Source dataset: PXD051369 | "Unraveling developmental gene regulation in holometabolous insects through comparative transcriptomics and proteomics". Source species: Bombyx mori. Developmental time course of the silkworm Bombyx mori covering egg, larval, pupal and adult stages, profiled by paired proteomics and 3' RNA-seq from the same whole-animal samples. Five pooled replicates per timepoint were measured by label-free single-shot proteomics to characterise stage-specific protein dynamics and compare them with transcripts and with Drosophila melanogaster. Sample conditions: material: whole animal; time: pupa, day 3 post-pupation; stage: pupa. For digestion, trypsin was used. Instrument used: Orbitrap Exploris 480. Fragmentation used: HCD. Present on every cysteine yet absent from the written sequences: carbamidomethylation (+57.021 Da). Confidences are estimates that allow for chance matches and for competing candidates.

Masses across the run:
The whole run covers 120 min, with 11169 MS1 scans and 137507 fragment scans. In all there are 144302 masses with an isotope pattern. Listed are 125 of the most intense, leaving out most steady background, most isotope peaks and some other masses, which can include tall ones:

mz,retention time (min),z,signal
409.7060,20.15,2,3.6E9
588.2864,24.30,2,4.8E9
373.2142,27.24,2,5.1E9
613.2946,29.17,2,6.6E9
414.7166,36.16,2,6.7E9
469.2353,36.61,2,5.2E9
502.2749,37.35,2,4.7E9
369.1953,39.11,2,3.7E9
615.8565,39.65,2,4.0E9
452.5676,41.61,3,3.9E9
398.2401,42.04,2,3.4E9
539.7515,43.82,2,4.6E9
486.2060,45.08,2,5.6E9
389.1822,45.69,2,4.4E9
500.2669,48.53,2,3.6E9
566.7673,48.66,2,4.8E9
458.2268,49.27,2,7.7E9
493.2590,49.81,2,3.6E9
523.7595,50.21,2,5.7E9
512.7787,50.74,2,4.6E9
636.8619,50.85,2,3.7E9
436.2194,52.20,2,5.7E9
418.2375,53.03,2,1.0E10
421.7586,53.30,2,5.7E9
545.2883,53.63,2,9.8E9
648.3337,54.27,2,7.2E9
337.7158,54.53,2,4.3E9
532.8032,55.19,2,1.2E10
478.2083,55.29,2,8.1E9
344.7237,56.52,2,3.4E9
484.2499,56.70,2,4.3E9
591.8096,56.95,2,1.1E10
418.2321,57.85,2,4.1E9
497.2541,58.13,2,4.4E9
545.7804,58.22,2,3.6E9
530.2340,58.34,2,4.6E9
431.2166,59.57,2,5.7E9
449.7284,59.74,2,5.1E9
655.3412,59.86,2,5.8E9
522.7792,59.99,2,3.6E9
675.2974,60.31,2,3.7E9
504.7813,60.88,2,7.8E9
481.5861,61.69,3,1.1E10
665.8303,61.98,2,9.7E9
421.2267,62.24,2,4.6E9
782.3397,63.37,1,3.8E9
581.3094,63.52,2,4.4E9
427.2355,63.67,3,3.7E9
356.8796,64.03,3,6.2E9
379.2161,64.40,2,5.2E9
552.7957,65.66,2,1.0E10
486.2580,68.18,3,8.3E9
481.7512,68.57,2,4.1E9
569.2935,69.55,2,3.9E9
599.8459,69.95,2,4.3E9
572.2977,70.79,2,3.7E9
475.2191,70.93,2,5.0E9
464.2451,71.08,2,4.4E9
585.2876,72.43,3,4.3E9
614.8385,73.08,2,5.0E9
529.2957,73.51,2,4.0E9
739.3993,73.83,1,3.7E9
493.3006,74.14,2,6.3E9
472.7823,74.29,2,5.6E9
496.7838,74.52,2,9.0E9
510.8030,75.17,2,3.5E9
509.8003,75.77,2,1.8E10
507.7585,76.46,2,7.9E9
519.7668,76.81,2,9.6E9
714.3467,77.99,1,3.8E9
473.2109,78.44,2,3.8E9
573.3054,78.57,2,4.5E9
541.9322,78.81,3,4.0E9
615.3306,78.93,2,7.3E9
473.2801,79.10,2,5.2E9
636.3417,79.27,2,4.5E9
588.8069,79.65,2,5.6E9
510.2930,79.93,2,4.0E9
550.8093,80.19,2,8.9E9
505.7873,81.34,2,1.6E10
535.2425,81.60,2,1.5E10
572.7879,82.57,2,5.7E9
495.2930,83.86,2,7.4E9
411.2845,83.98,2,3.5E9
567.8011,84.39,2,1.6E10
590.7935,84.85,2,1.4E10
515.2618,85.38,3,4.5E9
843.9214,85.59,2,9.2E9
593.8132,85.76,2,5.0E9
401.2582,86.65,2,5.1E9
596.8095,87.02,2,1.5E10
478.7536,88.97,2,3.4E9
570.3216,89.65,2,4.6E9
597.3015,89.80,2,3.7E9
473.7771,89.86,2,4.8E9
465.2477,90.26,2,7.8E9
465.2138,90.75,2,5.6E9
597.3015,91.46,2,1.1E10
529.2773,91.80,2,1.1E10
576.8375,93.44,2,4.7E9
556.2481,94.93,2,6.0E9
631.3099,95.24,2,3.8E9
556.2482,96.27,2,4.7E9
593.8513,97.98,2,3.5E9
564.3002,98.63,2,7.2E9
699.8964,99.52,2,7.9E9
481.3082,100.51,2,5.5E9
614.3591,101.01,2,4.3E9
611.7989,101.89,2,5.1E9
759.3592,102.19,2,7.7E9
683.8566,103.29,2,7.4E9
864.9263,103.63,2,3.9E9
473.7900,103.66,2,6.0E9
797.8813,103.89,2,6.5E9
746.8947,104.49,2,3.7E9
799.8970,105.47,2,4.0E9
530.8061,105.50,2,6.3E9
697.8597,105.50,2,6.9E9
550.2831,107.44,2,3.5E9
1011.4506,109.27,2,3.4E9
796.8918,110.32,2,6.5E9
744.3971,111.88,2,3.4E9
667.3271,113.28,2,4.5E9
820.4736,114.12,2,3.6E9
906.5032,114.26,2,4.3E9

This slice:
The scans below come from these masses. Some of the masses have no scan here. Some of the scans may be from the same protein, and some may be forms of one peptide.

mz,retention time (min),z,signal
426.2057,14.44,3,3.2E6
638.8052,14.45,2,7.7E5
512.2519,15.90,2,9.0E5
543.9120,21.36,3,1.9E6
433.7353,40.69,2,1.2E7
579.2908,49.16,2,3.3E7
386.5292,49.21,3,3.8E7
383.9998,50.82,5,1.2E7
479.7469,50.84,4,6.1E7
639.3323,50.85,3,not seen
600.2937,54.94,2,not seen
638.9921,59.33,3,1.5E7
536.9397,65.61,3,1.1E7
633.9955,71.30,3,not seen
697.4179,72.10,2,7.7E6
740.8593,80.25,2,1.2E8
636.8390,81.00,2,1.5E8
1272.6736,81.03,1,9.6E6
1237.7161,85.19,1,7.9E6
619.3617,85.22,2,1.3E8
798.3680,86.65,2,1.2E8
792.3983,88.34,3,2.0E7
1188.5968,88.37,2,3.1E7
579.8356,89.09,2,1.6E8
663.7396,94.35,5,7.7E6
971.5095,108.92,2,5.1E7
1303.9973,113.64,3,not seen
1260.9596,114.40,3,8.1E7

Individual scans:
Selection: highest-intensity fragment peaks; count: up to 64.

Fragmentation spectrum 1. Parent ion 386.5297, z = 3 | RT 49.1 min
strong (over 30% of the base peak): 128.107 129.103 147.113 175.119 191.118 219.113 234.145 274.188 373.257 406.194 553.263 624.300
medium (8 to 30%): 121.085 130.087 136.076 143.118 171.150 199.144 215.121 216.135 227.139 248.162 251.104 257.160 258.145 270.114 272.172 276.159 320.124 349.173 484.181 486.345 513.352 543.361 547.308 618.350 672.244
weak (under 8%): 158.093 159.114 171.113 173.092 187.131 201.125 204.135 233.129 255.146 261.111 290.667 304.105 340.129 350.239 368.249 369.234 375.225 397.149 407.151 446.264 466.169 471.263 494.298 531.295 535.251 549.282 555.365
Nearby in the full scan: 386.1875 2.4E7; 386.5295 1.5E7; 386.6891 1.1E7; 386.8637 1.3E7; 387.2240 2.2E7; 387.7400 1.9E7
ID: DSHGSMGLVVR
Confidence: 99%
Alternatives: none close
Assigned peaks:
ion	m/z
y1-NH3+	158.093
y1+	175.119
y3++	187.131
y2-NH3+	257.160
y2+	274.188
b3+	340.129
y3+	373.257
b4+	397.149
b5-H2O+	466.169
b5+	484.181
y4+	486.345
y5+	543.361
b7+	672.244

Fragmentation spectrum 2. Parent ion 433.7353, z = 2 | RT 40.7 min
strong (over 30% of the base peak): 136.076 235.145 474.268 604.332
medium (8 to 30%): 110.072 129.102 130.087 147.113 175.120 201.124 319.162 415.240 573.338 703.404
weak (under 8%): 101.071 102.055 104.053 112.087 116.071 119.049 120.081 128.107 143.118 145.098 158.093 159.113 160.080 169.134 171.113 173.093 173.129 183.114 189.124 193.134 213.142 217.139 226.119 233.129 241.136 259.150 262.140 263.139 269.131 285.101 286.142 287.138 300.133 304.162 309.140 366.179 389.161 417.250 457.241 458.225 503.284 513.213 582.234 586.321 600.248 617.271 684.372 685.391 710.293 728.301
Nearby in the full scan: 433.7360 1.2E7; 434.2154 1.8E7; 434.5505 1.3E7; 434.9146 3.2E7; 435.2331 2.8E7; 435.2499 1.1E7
ID: YVTALGDK
Confidence: 90%
Alternatives: none close
Assigned peaks:
ion	m/z
y1-H2O+	129.102
y1-NH3+	130.087
Imm-Y	136.076
internal LG-CO	143.118
internal TA-CO	145.098
y1+	147.113
internal LG	171.113
internal TA	173.093
internal VT-CO	173.129
internal VT-H2O	183.114
internal VT	201.124
a2+	235.145
y2+	262.140
b2+	263.139
internal LGD	286.142
y3+	319.162
y5+	503.284
y6-H2O+	586.321
y6+	604.332
y7-H2O+	685.391
y7+	703.404
Apparently also in the isolation window: DIHM(ox)SQVGLER, 3+, precursor 434.22. Ions: y1+ 175.120, y2+ 304.162, b3+ 366.179, y3+ 417.250, y4+ 474.268, b4+ 513.213, y5+ 573.338, b5+ 600.248, b6+ 728.301

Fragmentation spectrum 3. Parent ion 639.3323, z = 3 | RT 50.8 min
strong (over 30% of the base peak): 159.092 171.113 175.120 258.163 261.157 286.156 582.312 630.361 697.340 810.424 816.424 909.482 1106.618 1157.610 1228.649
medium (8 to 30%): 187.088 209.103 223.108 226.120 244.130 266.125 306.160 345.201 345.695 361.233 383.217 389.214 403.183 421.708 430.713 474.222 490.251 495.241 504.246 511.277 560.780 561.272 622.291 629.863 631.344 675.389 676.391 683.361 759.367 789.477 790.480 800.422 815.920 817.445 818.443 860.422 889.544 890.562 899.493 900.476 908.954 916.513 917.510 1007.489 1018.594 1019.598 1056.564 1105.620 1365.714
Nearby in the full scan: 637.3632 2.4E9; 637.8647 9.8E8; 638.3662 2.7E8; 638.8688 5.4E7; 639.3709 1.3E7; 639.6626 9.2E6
ID: VWAGHHATFVLDAQHAR
Confidence: 90%
Alternatives: none close
Assigned peaks:
ion	m/z
Imm-W	159.092
y1+	175.120
internal HA	209.103
a2+	258.163
internal QH	266.125
b2+	286.156
y3+	383.217
internal AGHH	403.183
b8-H2O++	421.708
b8++	430.713
b9-H2O++	495.241
b9++	504.246
y4+	511.277
y5+	582.312
y12++	683.361
y6+	697.340
b7+	759.367
y7+	810.424
y15++	815.920
y15++ isotope	816.424
b8+	860.422
y16++	908.954
b9+	1007.489
y9+	1056.564
y10+	1157.610
y11+	1228.649
y12+	1365.714

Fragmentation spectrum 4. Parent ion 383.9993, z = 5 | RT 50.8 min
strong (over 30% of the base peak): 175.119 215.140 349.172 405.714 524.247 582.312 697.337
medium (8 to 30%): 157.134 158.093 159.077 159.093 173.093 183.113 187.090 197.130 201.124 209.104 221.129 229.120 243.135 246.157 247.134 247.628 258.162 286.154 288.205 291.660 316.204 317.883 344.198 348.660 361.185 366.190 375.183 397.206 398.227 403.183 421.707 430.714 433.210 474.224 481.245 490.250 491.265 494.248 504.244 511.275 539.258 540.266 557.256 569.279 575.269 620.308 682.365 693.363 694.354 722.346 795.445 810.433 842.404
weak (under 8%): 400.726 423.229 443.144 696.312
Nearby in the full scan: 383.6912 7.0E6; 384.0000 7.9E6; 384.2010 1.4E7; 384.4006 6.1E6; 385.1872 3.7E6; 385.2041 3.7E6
The same neutral mass as scan 3, in a different charge state and at about the same time. Shared peaks include scan 3's b2+, b8++, b9++, y1+, y4+, y5+, y6+ and y7+.
ID: VWAGHHATFVLDAQHAR
Confidence: 99%
Alternatives: none close
Assigned peaks:
ion	m/z
y1-NH3+	158.093
Imm-W	159.093
internal AT	173.093
y1+	175.119
internal LD-CO	201.124
internal HA	209.104
internal LD	229.120
y2+	246.157
y4-NH3++	247.628
a2+	258.162
b2+	286.154
y5++	291.660
y6++	349.172
y3-NH3+	366.190
y7-NH3++	397.206
internal AGHH	403.183
y7++	405.714
b8-H2O++	421.707
b8++	430.714
y4-NH3+	494.248
b9++	504.244
y4+	511.275
y5+	582.312
b13-H2O++	694.354
y6+	697.337
y7+	810.433
b8-H2O+	842.404

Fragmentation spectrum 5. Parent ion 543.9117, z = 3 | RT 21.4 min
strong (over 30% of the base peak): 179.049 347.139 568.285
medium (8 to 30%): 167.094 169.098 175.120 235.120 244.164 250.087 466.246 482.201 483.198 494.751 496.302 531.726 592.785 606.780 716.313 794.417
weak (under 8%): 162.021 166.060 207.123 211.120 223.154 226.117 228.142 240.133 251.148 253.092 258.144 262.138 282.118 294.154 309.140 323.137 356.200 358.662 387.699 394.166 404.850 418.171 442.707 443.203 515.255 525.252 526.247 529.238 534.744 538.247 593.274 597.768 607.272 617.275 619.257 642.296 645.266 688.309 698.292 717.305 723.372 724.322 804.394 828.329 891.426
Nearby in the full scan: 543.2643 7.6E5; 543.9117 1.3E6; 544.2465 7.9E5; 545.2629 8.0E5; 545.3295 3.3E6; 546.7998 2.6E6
ID: ARQPDPHN(deam)GTHAPAC
Confidence: 95%
Alternatives: none close
Assigned peaks:
ion	m/z
internal AP	169.098
y1+	179.049
internal PH-CO	207.123
b2-NH3+	211.120
internal QP	226.117
b2+	228.142
internal PH	235.120
internal APA	240.133
y2+	250.087
internal HN(deam)	253.092
y3+	347.139
b3+	356.200
y4+	418.171
y9++	483.198
b10-H2O++	529.238
y10++	531.726
b10++	538.247
b5+	568.285
b11-H2O++	597.768
b11++	606.780
b12++	642.296
y8+	828.329

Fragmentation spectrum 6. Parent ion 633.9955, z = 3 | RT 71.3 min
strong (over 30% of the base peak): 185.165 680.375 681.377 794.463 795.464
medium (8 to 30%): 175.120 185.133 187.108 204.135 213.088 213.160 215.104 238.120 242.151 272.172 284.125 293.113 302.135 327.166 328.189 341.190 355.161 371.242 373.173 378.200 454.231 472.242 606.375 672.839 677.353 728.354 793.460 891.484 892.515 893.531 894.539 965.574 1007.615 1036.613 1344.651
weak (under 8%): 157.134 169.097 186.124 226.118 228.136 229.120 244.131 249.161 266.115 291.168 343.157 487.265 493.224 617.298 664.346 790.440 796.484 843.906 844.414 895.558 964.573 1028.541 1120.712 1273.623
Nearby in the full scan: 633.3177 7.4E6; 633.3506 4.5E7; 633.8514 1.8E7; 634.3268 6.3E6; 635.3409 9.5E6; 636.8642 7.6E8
ID: IVDVQAGGMHTIALDSSGK selected as M+1
Confidence: 99%
Alternatives: none close
Assigned peaks:
ion	m/z
a2+	185.165
y2-H2O+	186.124
y2-NH3+	187.108
y2+	204.135
b2+	213.160
y3+	291.168
b3+	328.189
y4+	378.200
y5+	493.224
y14++	672.839
y7+	677.353
y15-NH3++	728.354
y8+	790.440
y17++	843.906
y17++ isotope	844.414
y9+	891.484
y10+	1028.541
y13+	1273.623
y14+	1344.651

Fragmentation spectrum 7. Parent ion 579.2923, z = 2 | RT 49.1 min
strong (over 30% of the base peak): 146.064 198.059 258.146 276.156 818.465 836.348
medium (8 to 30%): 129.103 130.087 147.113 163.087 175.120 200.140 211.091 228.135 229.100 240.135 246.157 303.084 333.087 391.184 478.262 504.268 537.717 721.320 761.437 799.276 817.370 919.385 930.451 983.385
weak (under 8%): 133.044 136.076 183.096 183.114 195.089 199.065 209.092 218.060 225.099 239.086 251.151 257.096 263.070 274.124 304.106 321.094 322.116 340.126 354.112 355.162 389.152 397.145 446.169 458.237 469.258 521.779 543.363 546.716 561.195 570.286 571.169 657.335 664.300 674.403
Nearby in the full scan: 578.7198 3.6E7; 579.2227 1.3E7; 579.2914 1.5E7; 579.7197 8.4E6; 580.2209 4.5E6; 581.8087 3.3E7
The same neutral mass as scan 1, at another charge and at about the same time. Recurring here: that scan's b3+, b4+, y1+ and y5+.
ID: DSHGSMGLVVR
Confidence: 99%
Alternatives: none close
Assigned peaks:
ion	m/z
y1+	175.120
b3-H2O+	322.116
b3+	340.126
b4+	397.145
y9-H2O++	469.258
y9++	478.262
y10++	521.779
y5+	543.363
precursor-H2O++	570.286
y6+	674.403
y7+	761.437
y8+	818.465

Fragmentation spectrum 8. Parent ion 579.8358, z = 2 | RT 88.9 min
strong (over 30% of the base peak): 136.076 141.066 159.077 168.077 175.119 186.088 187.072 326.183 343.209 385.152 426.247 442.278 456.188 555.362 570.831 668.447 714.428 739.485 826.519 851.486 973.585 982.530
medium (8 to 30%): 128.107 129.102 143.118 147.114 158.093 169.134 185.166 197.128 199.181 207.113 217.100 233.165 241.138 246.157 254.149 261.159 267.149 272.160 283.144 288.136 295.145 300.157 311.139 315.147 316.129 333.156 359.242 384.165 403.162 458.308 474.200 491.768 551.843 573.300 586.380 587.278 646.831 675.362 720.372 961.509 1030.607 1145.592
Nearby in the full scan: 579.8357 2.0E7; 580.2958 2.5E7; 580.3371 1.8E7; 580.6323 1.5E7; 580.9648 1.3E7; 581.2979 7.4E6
ID: QGFSALLVPAR
Confidence: 99%
Alternatives: none close
Assigned peaks:
ion	m/z
internal SA-H2O	141.066
a2+	158.093
internal SA	159.077
b2-H2O+	168.077
internal VP-CO	169.134
y1+	175.119
b2+	186.088
internal VP	197.128
y2+	246.157
internal SAL-H2O	254.149
internal SAL	272.160
b3-H2O+	315.147
b3-NH3+	316.129
y3-NH3+	326.183
b3+	333.156
y3+	343.209
b4-NH3+	403.162
y4+	442.278
b5-NH3+	474.200
y5+	555.362
precursor-H2O++	570.831
b6-NH3+	587.278
y6+	668.447
y7+	739.485
y8+	826.519
y9+	973.585
y10+	1030.607
Apparently also in the isolation window: GELFFYMHQQVIAR, 3+, precursor 580.30. Ions: b2+ 187.072, b3+ 300.157, y3+ 359.242, y4+ 458.308, y6+ 714.428, y7+ 851.486, y8+ 982.530, y9+ 1145.592

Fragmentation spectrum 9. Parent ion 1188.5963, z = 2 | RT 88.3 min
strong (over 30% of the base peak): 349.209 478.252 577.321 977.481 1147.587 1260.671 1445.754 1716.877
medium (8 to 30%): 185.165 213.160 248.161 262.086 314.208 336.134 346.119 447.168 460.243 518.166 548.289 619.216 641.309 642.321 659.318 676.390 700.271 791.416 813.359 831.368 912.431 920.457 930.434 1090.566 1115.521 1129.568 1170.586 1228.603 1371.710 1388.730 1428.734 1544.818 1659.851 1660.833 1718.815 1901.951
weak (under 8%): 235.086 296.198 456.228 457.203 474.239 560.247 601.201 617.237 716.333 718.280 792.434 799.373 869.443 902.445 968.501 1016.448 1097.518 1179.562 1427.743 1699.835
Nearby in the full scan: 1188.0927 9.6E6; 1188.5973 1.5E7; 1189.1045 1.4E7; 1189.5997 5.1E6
ID: VLTCGQGDVGQLGLGEDVVETTK selected as M+1
Confidence: 99%
Alternatives: none close
Assigned peaks:
ion	m/z
a2+	185.165
b2+	213.160
y2+	248.161
internal TC	262.086
b3-H2O+	296.198
b3+	314.208
internal CGQ	346.119
y3+	349.209
internal TCGQ	447.168
b4-H2O+	456.228
y4-H2O+	460.243
b4+	474.239
y4+	478.252
y5+	577.321
b6-H2O+	641.309
b6+	659.318
y6+	676.390
y7+	791.416
b8-H2O+	813.359
b8+	831.368
y8-H2O+	902.445
b9-H2O+	912.431
y8+	920.457
b9+	930.434
y9+	977.481
y10+	1090.566
b11+	1115.521
y11-H2O+	1129.568
y11+	1147.587
b12+	1228.603
y12+	1260.671
y13-NH3+	1371.710
y13+	1388.730
y14-H2O+	1427.743
y14-NH3+	1428.734
y14+	1445.754
y15+	1544.818
y16+	1659.851
y17-NH3+	1699.835
y17+	1716.877
y19+	1901.951

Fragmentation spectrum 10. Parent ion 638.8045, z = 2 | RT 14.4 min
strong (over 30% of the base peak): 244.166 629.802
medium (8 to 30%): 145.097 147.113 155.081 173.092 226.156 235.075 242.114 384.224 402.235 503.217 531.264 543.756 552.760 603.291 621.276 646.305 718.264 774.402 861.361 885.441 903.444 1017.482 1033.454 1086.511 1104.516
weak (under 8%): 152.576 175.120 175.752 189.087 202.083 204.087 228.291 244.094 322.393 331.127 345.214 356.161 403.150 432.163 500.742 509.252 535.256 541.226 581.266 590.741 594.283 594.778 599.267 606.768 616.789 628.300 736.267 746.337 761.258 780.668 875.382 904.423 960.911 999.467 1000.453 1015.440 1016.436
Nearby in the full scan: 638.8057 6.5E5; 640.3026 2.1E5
ID: ATSNEKDEGTPK
Confidence: 99%
Alternatives: none close
Assigned peaks:
ion	m/z
a2+	145.097
y1+	147.113
b2-H2O+	155.081
b2+	173.092
internal TS	189.087
internal SN	202.083
y2-H2O+	226.156
b3-H2O+	242.114
internal NE	244.094
y2+	244.166
internal SNE	331.127
y3+	345.214
b4-H2O+	356.161
y4-H2O+	384.224
y4+	402.235
internal DEGT	403.150
y9-NH3++	500.742
b5+	503.217
y9++	509.252
y10-H2O++	543.756
y10++	552.760
y11-H2O++	594.283
y11-NH3++	594.778
y11++	603.291
y6-H2O+	628.300
precursor-H2O++	629.802
y6+	646.305
b7+	746.337
y7+	774.402
b8+	875.382
y8-H2O+	885.441
y8+	903.444
y9-H2O+	999.467
y9-NH3+	1000.453
b10-H2O+	1015.440
b10-NH3+	1016.436
y9+	1017.482
b10+	1033.454
y10-H2O+	1086.511
y10+	1104.516

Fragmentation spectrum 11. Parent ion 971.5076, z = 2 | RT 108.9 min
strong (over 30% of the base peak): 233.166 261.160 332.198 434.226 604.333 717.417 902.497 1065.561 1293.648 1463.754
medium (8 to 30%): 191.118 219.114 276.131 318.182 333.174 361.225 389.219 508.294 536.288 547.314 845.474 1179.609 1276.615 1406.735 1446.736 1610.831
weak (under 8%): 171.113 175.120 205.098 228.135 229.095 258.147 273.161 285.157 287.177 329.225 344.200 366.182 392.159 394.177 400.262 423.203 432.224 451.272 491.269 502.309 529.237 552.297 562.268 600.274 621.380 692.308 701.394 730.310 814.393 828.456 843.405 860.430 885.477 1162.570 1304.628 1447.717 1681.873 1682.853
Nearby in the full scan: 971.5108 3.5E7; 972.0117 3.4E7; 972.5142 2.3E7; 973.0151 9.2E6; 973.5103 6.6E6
ID: LFAFGLNNYGQLGITGEK
Confidence: 99%
Alternatives: none close
Assigned peaks:
ion	m/z
internal GL	171.113
internal FA-CO	191.118
internal FG	205.098
internal FA	219.114
internal LN	228.135
internal NN	229.095
a2+	233.166
y2-H2O+	258.147
b2+	261.160
internal GLN	285.157
internal FGL	318.182
b3+	332.198
internal FAF	366.182
internal AFGL	389.219
internal NNY	392.159
internal FAFG	423.203
internal FGLN	432.224
y4+	434.226
a5+	508.294
b5+	536.288
y5+	547.314
y6+	604.333
y7+	717.417
y8-NH3+	828.456
y8+	845.474
b8-NH3+	860.430
y9-NH3+	885.477
y9+	902.497
y10+	1065.561
y11-NH3+	1162.570
y11+	1179.609
y12-NH3+	1276.615
y12+	1293.648
y13+	1406.735
y14-NH3+	1446.736
y14+	1463.754
y15+	1610.831
y16+	1681.873

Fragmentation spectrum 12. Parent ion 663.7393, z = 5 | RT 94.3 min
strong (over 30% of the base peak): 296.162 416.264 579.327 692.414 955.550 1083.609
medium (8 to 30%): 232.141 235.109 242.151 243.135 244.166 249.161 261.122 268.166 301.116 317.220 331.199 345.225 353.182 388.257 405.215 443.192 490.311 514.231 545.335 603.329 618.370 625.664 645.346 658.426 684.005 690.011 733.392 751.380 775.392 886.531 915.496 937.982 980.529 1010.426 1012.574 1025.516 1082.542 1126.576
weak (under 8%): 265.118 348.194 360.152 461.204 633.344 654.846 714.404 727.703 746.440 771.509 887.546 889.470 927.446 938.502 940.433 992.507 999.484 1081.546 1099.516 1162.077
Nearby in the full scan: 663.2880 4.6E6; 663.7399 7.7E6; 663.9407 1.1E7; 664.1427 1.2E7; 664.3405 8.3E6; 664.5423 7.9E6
ID: AVGDDHAWSAVALGQHHTLTLAAN(deam)GQIYALGR
Confidence: 85%
Alternatives: something unlisted (15%)
Assigned peaks:
ion	m/z
y2+	232.141
internal AVA	242.151
internal N(deam)GQ	301.116
y3+	345.225
internal IYA	348.194
internal QIY	405.215
y4+	416.264
b9-H2O++	461.204
y5+	579.327
b20+++	690.011
y6+	692.414
b21+++	727.703
b22+++	751.380
b18++	927.446
y9+	992.507
b10+	1010.426
b20-H2O++	1025.516
b21-NH3++	1082.542
b22++	1126.576
b23++	1162.077

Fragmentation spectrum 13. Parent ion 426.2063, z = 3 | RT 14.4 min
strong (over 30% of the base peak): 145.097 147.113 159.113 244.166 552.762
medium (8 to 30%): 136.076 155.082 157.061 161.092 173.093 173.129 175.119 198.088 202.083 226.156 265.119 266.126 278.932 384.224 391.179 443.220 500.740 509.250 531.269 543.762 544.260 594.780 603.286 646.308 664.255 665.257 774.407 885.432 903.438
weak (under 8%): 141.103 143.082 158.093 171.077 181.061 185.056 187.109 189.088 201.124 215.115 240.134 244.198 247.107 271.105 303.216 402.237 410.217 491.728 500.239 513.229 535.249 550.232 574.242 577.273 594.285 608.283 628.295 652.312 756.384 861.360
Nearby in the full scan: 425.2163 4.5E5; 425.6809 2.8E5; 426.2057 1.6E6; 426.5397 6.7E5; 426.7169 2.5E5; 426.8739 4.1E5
The same neutral mass as scan 10, in a different charge state and at about the same time. The peaks in common include that scan's y2+, y4+, y6+, y7+, y8+, y9++, y10++ and y11++.
ID: ATSNEKDEGTPK
Confidence: 99%
Alternatives: none close
Assigned peaks:
ion	m/z
a2+	145.097
y1+	147.113
b2-H2O+	155.082
internal TS-CO	161.092
internal TS-H2O	171.077
b2+	173.093
internal TS	189.088
internal SN	202.083
y2-H2O+	226.156
y2+	244.166
y4-H2O+	384.224
y4+	402.237
y8-H2O++	443.220
y9-H2O++	500.239
y9-NH3++	500.740
y9++	509.250
y5+	531.269
y10-H2O++	543.762
y10-H2O++ isotope	544.260
y10++	552.762
y11-H2O++	594.285
y11-NH3++	594.780
y11++	603.286
y6-H2O+	628.295
y6+	646.308
y7-H2O+	756.384
y7+	774.407
y8-H2O+	885.432
y8+	903.438

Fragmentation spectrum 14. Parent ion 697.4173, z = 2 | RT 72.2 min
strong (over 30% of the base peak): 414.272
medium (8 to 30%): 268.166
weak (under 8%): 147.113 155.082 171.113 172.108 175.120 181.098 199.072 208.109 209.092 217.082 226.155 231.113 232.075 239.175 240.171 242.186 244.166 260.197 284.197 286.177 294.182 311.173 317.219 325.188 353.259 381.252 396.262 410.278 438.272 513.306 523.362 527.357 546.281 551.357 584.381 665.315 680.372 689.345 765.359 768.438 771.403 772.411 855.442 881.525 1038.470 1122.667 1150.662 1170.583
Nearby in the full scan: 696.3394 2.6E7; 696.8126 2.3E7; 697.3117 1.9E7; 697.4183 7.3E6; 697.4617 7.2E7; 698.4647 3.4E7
ID: RGAIQLEIPTAPK
Confidence: 40%
Alternatives: something unlisted (60%)
Assigned peaks:
ion	m/z
y1+	147.113
y2-H2O+	226.155
y2+	244.166
y5+	513.306
b7+	768.438
b8+	881.525
a11+	1122.667
b11+	1150.662

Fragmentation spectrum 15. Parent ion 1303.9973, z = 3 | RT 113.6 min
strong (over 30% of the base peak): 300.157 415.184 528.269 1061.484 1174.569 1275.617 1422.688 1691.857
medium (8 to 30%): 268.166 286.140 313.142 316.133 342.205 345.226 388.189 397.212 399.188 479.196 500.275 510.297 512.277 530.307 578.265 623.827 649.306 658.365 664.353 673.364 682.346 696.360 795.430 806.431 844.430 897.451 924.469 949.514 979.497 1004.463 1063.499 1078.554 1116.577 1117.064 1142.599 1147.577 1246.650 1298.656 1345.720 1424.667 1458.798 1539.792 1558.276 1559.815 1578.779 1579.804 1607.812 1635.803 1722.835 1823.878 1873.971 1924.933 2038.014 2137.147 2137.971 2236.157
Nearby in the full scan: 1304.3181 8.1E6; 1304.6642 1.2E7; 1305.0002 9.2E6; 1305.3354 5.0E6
ID: IDIGEPAVEIASGGDHLVVLTTSGGVFTLGCGEQGQLGR
Confidence: 99%
Alternatives: none close
Assigned peaks:
ion	m/z
internal PAV	268.166
internal DIG	286.140
internal IGE	300.157
b3+	342.205
y3+	345.226
internal IGEP	397.212
internal DIGE	415.184
a5+	500.275
internal PAVEI	510.297
b5+	528.269
y5+	530.307
y6+	658.365
b7+	696.360
b8+	795.430
y8+	844.430
b9+	924.469
y9+	1004.463
y10+	1061.484
y11+	1174.569
y12+	1275.617
y13+	1422.688
y31++	1558.276
y15+	1578.779
y32++	1607.812
y16+	1635.803
y34++	1691.857
y17+	1722.835
y18+	1823.878
y19+	1924.933
y20+	2038.014
y22+	2236.157

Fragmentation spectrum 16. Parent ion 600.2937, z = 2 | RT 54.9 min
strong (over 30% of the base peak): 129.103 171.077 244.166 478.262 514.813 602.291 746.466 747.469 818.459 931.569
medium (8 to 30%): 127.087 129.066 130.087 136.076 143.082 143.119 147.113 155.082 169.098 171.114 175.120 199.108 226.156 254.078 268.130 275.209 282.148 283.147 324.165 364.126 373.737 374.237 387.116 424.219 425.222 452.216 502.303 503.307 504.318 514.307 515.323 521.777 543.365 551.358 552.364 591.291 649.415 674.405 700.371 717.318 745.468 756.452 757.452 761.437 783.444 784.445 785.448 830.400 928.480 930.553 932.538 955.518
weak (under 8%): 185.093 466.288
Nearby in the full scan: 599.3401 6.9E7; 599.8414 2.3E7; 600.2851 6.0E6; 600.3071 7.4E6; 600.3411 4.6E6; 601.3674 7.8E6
Against scan 7, the neutral mass is about 42.00 Da heavier. The peaks in common include scan 7's y1+, y5+, y6+, y7+, y8+, y9++ and y10++.
ID: (ac)-DSHGSMGLVVR
Confidence: 60%
Alternatives: something unlisted (40%)
Assigned peaks:
ion	m/z
y1+	175.120
b3-H2O+	364.126
y9++	478.262
y10++	521.777
y5+	543.365
precursor-H2O++	591.291
y6+	674.405
y7+	761.437
y8+	818.459
y9+	955.518

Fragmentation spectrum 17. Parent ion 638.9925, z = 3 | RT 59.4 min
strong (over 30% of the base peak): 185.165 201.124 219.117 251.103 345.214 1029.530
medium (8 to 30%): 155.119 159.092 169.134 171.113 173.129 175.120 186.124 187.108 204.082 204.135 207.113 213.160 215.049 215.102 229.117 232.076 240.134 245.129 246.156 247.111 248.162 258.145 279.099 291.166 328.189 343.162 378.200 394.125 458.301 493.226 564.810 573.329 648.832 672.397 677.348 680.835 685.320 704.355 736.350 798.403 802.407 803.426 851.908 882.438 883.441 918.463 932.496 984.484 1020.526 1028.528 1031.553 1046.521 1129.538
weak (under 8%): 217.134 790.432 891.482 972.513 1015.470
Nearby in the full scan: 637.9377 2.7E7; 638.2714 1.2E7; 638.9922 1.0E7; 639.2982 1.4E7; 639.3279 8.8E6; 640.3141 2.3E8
ID: IVDVQAGGM(ox)HTIALDSSGK
Confidence: 99%
Alternatives: none close
Assigned peaks:
ion	m/z
a2+	185.165
y2-H2O+	186.124
y2-NH3+	187.108
y2+	204.135
b2+	213.160
y3+	291.166
b3+	328.189
internal DVQ	343.162
y4+	378.200
y5+	493.226
y14-CH4SO++	648.832
y7+	677.348
y14++	680.835
y15-NH3++	736.350
y8+	790.432
y17++	851.908
y9+	891.482

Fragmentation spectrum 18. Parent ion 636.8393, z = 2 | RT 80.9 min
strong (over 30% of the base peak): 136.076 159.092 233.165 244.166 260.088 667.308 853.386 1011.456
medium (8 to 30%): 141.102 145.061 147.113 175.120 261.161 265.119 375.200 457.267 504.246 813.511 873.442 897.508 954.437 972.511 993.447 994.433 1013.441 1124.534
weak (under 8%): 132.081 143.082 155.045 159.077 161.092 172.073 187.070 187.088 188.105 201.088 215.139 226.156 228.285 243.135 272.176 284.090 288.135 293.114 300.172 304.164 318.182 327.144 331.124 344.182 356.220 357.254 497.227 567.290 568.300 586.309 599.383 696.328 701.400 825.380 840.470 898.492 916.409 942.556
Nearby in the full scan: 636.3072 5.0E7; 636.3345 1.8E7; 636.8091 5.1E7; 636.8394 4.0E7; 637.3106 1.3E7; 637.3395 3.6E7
ID: SGDAETLELIPK
Confidence: 99%
Alternatives: none close
Assigned peaks:
ion	m/z
b2+	145.061
y1+	147.113
y2-H2O+	226.156
y2+	244.166
b3+	260.088
b4+	331.124
y3+	357.254
y5+	599.383
y7+	813.511
y8+	942.556
Apparently also in the isolation window: FLGTWYEAER, 2+, precursor 636.31. Ions: y1+ 175.120, b2+ 261.161, y2+ 304.164, b3+ 318.182, y3+ 375.200, y4+ 504.246, y5+ 667.308, y6+ 853.386, y7+ 954.437, y8+ 1011.456, y9+ 1124.534

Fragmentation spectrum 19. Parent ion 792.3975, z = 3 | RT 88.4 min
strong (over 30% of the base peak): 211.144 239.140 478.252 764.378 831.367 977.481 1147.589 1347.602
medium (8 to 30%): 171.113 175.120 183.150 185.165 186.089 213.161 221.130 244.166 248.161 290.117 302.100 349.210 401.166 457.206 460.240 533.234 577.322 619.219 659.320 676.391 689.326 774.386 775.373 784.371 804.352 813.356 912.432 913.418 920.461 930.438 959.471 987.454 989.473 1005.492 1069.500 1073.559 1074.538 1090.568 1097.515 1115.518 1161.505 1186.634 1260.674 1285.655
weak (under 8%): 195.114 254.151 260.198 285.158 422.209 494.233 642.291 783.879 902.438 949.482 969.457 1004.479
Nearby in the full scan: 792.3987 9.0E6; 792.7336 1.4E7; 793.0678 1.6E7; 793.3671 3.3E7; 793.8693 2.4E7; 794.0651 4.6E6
ID: VLTCGQGDVGQLGLGEDVVETTK
Confidence: 99%
Alternatives: none close
Assigned peaks:
ion	m/z
internal LG	171.113
a2+	185.165
internal GQ	186.089
b2+	213.161
y2+	248.161
internal VGQ	285.158
internal GED	302.100
y3+	349.210
internal GEDV	401.166
y4-H2O+	460.240
y4+	478.252
y5+	577.322
b6-NH3+	642.291
b6+	659.320
y6+	676.391
y7-NH3+	774.386
b8-H2O+	813.356
b8+	831.367
a9+	902.438
b9-H2O+	912.432
b9-NH3+	913.418
y8+	920.461
b9+	930.438
y9-H2O+	959.471
b10-H2O+	969.457
y9+	977.481
b10+	987.454
y10+	1090.568
b11-H2O+	1097.515
b11+	1115.518
y11+	1147.589
y12+	1260.674

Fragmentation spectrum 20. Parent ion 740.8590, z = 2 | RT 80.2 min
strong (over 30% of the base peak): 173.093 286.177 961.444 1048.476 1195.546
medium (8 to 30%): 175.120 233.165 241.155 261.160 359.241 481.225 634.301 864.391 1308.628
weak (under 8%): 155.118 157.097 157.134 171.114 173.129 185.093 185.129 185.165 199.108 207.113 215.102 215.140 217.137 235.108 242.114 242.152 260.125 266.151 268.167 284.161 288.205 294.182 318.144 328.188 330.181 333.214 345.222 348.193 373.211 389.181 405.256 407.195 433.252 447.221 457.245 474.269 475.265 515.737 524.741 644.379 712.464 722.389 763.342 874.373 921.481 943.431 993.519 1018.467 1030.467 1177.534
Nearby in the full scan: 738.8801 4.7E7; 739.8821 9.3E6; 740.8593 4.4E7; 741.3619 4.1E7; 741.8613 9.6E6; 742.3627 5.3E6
ID: TALFSPTECDALR
Confidence: 99%
Alternatives: none close
Assigned peaks:
ion	m/z
internal SP-CO	157.097
internal AL-CO	157.134
internal PT-CO	171.114
b2+	173.093
y1+	175.120
internal SP	185.093
internal AL	185.129
internal PT	199.108
internal FS-CO	207.113
internal LF-CO	233.165
internal FS	235.108
internal LF	261.160
b3-H2O+	268.167
b3+	286.177
y2+	288.205
internal LFS-H2O	330.181
internal LFS	348.193
y3+	359.241
y4-NH3+	457.245
y4+	474.269
y8++	481.225
y9-H2O++	515.737
y9++	524.741
y5+	634.301
y6+	763.342
y7+	864.391
y8-H2O+	943.431
y8+	961.444
y9-H2O+	1030.467
y9+	1048.476
y10-H2O+	1177.534
y10+	1195.546
y11+	1308.628

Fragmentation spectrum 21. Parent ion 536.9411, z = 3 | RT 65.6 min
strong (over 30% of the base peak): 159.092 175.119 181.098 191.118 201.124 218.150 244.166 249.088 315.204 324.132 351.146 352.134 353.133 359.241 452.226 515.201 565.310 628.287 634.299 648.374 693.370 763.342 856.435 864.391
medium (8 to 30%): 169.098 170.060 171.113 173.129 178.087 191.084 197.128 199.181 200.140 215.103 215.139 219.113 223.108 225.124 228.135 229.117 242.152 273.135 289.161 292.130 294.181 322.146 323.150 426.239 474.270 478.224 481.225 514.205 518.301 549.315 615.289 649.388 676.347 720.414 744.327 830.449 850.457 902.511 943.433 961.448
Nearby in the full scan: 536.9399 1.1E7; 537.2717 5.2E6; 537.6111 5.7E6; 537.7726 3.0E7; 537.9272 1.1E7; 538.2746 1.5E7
Relative to scan 20, the neutral mass is about 128.10 Da heavier. Shared peaks include that scan's y1+, y3+, y4+, y5+, y6+, y7+, y8+ and y8++.
ID: KTALFSPTECDALR
Confidence: 99%
Alternatives: none close
Assigned peaks:
ion	m/z
y1+	175.119
y3+	359.241
y4+	474.270
y8++	481.225
y5+	634.299
b6+	648.374
y6+	763.342
y7+	864.391
y8-H2O+	943.433
y8+	961.448

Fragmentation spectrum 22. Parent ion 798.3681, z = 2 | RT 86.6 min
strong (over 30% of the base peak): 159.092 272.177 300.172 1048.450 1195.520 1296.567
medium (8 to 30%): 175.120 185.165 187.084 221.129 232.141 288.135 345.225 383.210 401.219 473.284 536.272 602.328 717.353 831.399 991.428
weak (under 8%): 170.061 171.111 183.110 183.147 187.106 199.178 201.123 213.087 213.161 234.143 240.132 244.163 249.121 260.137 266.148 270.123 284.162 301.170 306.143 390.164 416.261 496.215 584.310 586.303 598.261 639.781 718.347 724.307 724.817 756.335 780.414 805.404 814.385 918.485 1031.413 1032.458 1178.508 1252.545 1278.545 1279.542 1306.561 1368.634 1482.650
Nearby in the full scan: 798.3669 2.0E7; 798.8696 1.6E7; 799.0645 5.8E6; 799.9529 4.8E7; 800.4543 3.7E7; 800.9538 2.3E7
ID: IWTFGCNDEGALGR
Confidence: 99%
Alternatives: none close
Assigned peaks:
ion	m/z
Imm-W	159.092
y1+	175.120
y2+	232.141
internal WT-H2O	270.123
a2+	272.177
internal WT	288.135
b2+	300.172
y3+	345.225
b3-H2O+	383.210
b3+	401.219
y4+	416.261
y5+	473.284
y9++	496.215
y11++	598.261
y6+	602.328
y12-H2O++	639.781
y7+	717.353
y8+	831.399
y9+	991.428
y10+	1048.450
y11+	1195.520
y12-H2O+	1278.545
y12-NH3+	1279.542
y12+	1296.567
y13+	1482.650

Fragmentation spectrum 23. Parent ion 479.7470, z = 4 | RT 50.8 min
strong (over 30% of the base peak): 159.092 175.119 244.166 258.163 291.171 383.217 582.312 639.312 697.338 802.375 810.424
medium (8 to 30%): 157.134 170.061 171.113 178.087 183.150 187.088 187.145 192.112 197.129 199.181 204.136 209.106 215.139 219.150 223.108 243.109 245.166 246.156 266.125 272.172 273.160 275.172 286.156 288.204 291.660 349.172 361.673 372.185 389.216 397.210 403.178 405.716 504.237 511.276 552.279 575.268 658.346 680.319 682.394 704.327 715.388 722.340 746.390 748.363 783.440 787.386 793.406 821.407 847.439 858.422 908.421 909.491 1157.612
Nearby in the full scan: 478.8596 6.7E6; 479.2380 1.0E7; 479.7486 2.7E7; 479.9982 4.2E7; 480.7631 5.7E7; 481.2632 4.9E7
The same neutral mass as scan 4, in a different charge state and at about the same time. Recurring here: that scan's y2+, y4+, y5+, y5++, y6+, y6++, y7+ and y7++.
ID: VWAGHHATFVLDAQHAR
Confidence: 99%
Alternatives: none close
Assigned peaks:
ion	m/z
Imm-W	159.092
y1+	175.119
y3++	192.112
internal HA	209.106
y2+	246.156
a2+	258.163
internal QH	266.125
b2+	286.156
y5++	291.660
y6++	349.172
y3+	383.217
y7++	405.716
y4+	511.276
y5+	582.312
y6-NH3+	680.319
y6+	697.338
y7-NH3+	793.406
y7+	810.424
y8+	909.491
y10+	1157.612

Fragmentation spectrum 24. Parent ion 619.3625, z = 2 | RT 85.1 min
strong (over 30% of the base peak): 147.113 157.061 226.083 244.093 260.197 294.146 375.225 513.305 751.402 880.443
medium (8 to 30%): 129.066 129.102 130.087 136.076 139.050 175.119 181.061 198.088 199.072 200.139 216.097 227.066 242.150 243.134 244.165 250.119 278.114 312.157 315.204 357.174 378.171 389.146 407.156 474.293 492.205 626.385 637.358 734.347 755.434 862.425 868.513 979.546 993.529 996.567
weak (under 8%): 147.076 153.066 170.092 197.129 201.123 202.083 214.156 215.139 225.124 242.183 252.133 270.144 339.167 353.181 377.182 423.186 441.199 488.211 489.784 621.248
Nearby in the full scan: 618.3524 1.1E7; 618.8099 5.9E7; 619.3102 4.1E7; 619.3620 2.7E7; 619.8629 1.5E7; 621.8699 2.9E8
ID: GAIQLEIPTAPK
Confidence: 99%
Alternatives: none close
Assigned peaks:
ion	m/z
b2+	129.066
y1-H2O+	129.102
y1-NH3+	130.087
y1+	147.113
a3+	214.156
b3+	242.150
y2+	244.165
internal PTA-H2O	252.133
internal PTA	270.144
y3+	315.204
b4-NH3+	353.181
y9-H2O++	489.784
y5+	513.305
y6+	626.385
y7+	755.434
y8+	868.513
y9-NH3+	979.546
y9+	996.567

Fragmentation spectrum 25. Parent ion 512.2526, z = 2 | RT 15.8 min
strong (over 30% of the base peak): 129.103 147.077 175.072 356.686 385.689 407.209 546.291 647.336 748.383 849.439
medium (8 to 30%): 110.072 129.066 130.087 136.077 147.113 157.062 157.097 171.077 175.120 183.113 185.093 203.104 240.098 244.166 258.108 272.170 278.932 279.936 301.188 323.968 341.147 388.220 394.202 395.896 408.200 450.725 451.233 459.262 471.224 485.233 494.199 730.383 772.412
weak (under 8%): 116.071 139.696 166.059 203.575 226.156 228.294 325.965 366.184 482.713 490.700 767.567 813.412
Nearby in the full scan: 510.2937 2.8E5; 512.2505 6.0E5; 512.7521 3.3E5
ID: SSTTTSASGPK
Confidence: 99%
Alternatives: none close
Assigned peaks:
ion	m/z
y1-H2O+	129.103
y1-NH3+	130.087
a2+	147.077
y1+	147.113
b2-H2O+	157.062
b2+	175.072
internal TT-H2O	185.093
internal TT	203.104
y2-H2O+	226.156
y2+	244.166
b3-H2O+	258.108
y3+	301.188
y8-NH3++	366.184
y4+	388.220
y5+	459.262
y6+	546.291
y7+	647.336
y8+	748.383
y9+	849.439

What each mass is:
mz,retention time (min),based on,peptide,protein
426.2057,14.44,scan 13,ATSNEKDEGTPK,RCC1-like domain-containing protein (A0A8R2ARB8)
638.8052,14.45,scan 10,ATSNEKDEGTPK,RCC1-like domain-containing protein (A0A8R2ARB8)
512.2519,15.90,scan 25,SSTTTSASGPK,RCC1-like domain-containing protein (A0A8R2ARB8)
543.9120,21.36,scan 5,ARQPDPHN(deam)GTHAPAC,RCC1-like domain-containing protein (A0A8R2ARB8)
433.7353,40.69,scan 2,YVTALGDK,RCC1-like domain-containing protein (A0A8R2ARB8)
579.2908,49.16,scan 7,DSHGSMGLVVR,RCC1-like domain-containing protein (A0A8R2ARB8)
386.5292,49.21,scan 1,DSHGSMGLVVR,RCC1-like domain-containing protein (A0A8R2ARB8)
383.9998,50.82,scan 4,VWAGHHATFVLDAQHAR,RCC1-like domain-containing protein (A0A8R2ARB8)
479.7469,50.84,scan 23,VWAGHHATFVLDAQHAR,RCC1-like domain-containing protein (A0A8R2ARB8)
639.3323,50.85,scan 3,VWAGHHATFVLDAQHAR,RCC1-like domain-containing protein (A0A8R2ARB8)
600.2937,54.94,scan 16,(ac)-DSHGSMGLVVR (uncertain),"RCC1-like domain-containing protein (A0A8R2ARB8), if the peptide is right"
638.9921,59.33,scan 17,IVDVQAGGM(ox)HTIALDSSGK,RCC1-like domain-containing protein (A0A8R2ARB8)
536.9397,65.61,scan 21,KTALFSPTECDALR,RCC1-like domain-containing protein (A0A8R2ARB8)
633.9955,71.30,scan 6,IVDVQAGGMHTIALDSSGK selected as M+1,RCC1-like domain-containing protein (A0A8R2ARB8)
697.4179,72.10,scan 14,RGAIQLEIPTAPK (only a guess),"RCC1-like domain-containing protein (A0A8R2ARB8), if the peptide is right"
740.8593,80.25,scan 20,TALFSPTECDALR,RCC1-like domain-containing protein (A0A8R2ARB8)
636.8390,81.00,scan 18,SGDAETLELIPK,RCC1-like domain-containing protein (A0A8R2ARB8)
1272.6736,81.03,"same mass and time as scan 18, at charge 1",SGDAETLELIPK,RCC1-like domain-containing protein (A0A8R2ARB8)
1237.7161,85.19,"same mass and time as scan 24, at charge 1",GAIQLEIPTAPK,RCC1-like domain-containing protein (A0A8R2ARB8)
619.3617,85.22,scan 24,GAIQLEIPTAPK,RCC1-like domain-containing protein (A0A8R2ARB8)
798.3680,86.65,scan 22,IWTFGCNDEGALGR,RCC1-like domain-containing protein (A0A8R2ARB8)
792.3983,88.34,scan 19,VLTCGQGDVGQLGLGEDVVETTK,RCC1-like domain-containing protein (A0A8R2ARB8)
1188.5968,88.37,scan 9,VLTCGQGDVGQLGLGEDVVETTK selected as M+1,RCC1-like domain-containing protein (A0A8R2ARB8)
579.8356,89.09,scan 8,QGFSALLVPAR,RCC1-like domain-containing protein (A0A8R2ARB8)
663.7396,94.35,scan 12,AVGDDHAWSAVALGQHHTLTLAAN(deam)GQIYALGR,RCC1-like domain-containing protein (A0A8R2ARB8)
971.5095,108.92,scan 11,LFAFGLNNYGQLGITGEK,RCC1-like domain-containing protein (A0A8R2ARB8)
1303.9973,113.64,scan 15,IDIGEPAVEIASGGDHLVVLTTSGGVFTLGCGEQGQLGR,RCC1-like domain-containing protein (A0A8R2ARB8)
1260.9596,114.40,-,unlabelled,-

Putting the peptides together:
- Scans 1, 2, 3, 4, 5, 6, 7, 8, 9, 10, 11, 12, 13, 15, 17, 18, 19, 20, 21, 22, 23, 24 and 25: 17 peptides of RCC1-like domain-containing protein (A0A8R2ARB8). These scans cover residues 14-24, 30-41, 46-68, 71-123, 158-168, 181-219, 231-241, 251-285, 287-332, 344-355 and 538-552 of its 552 residues. Scans 14 and 16 may belong here too.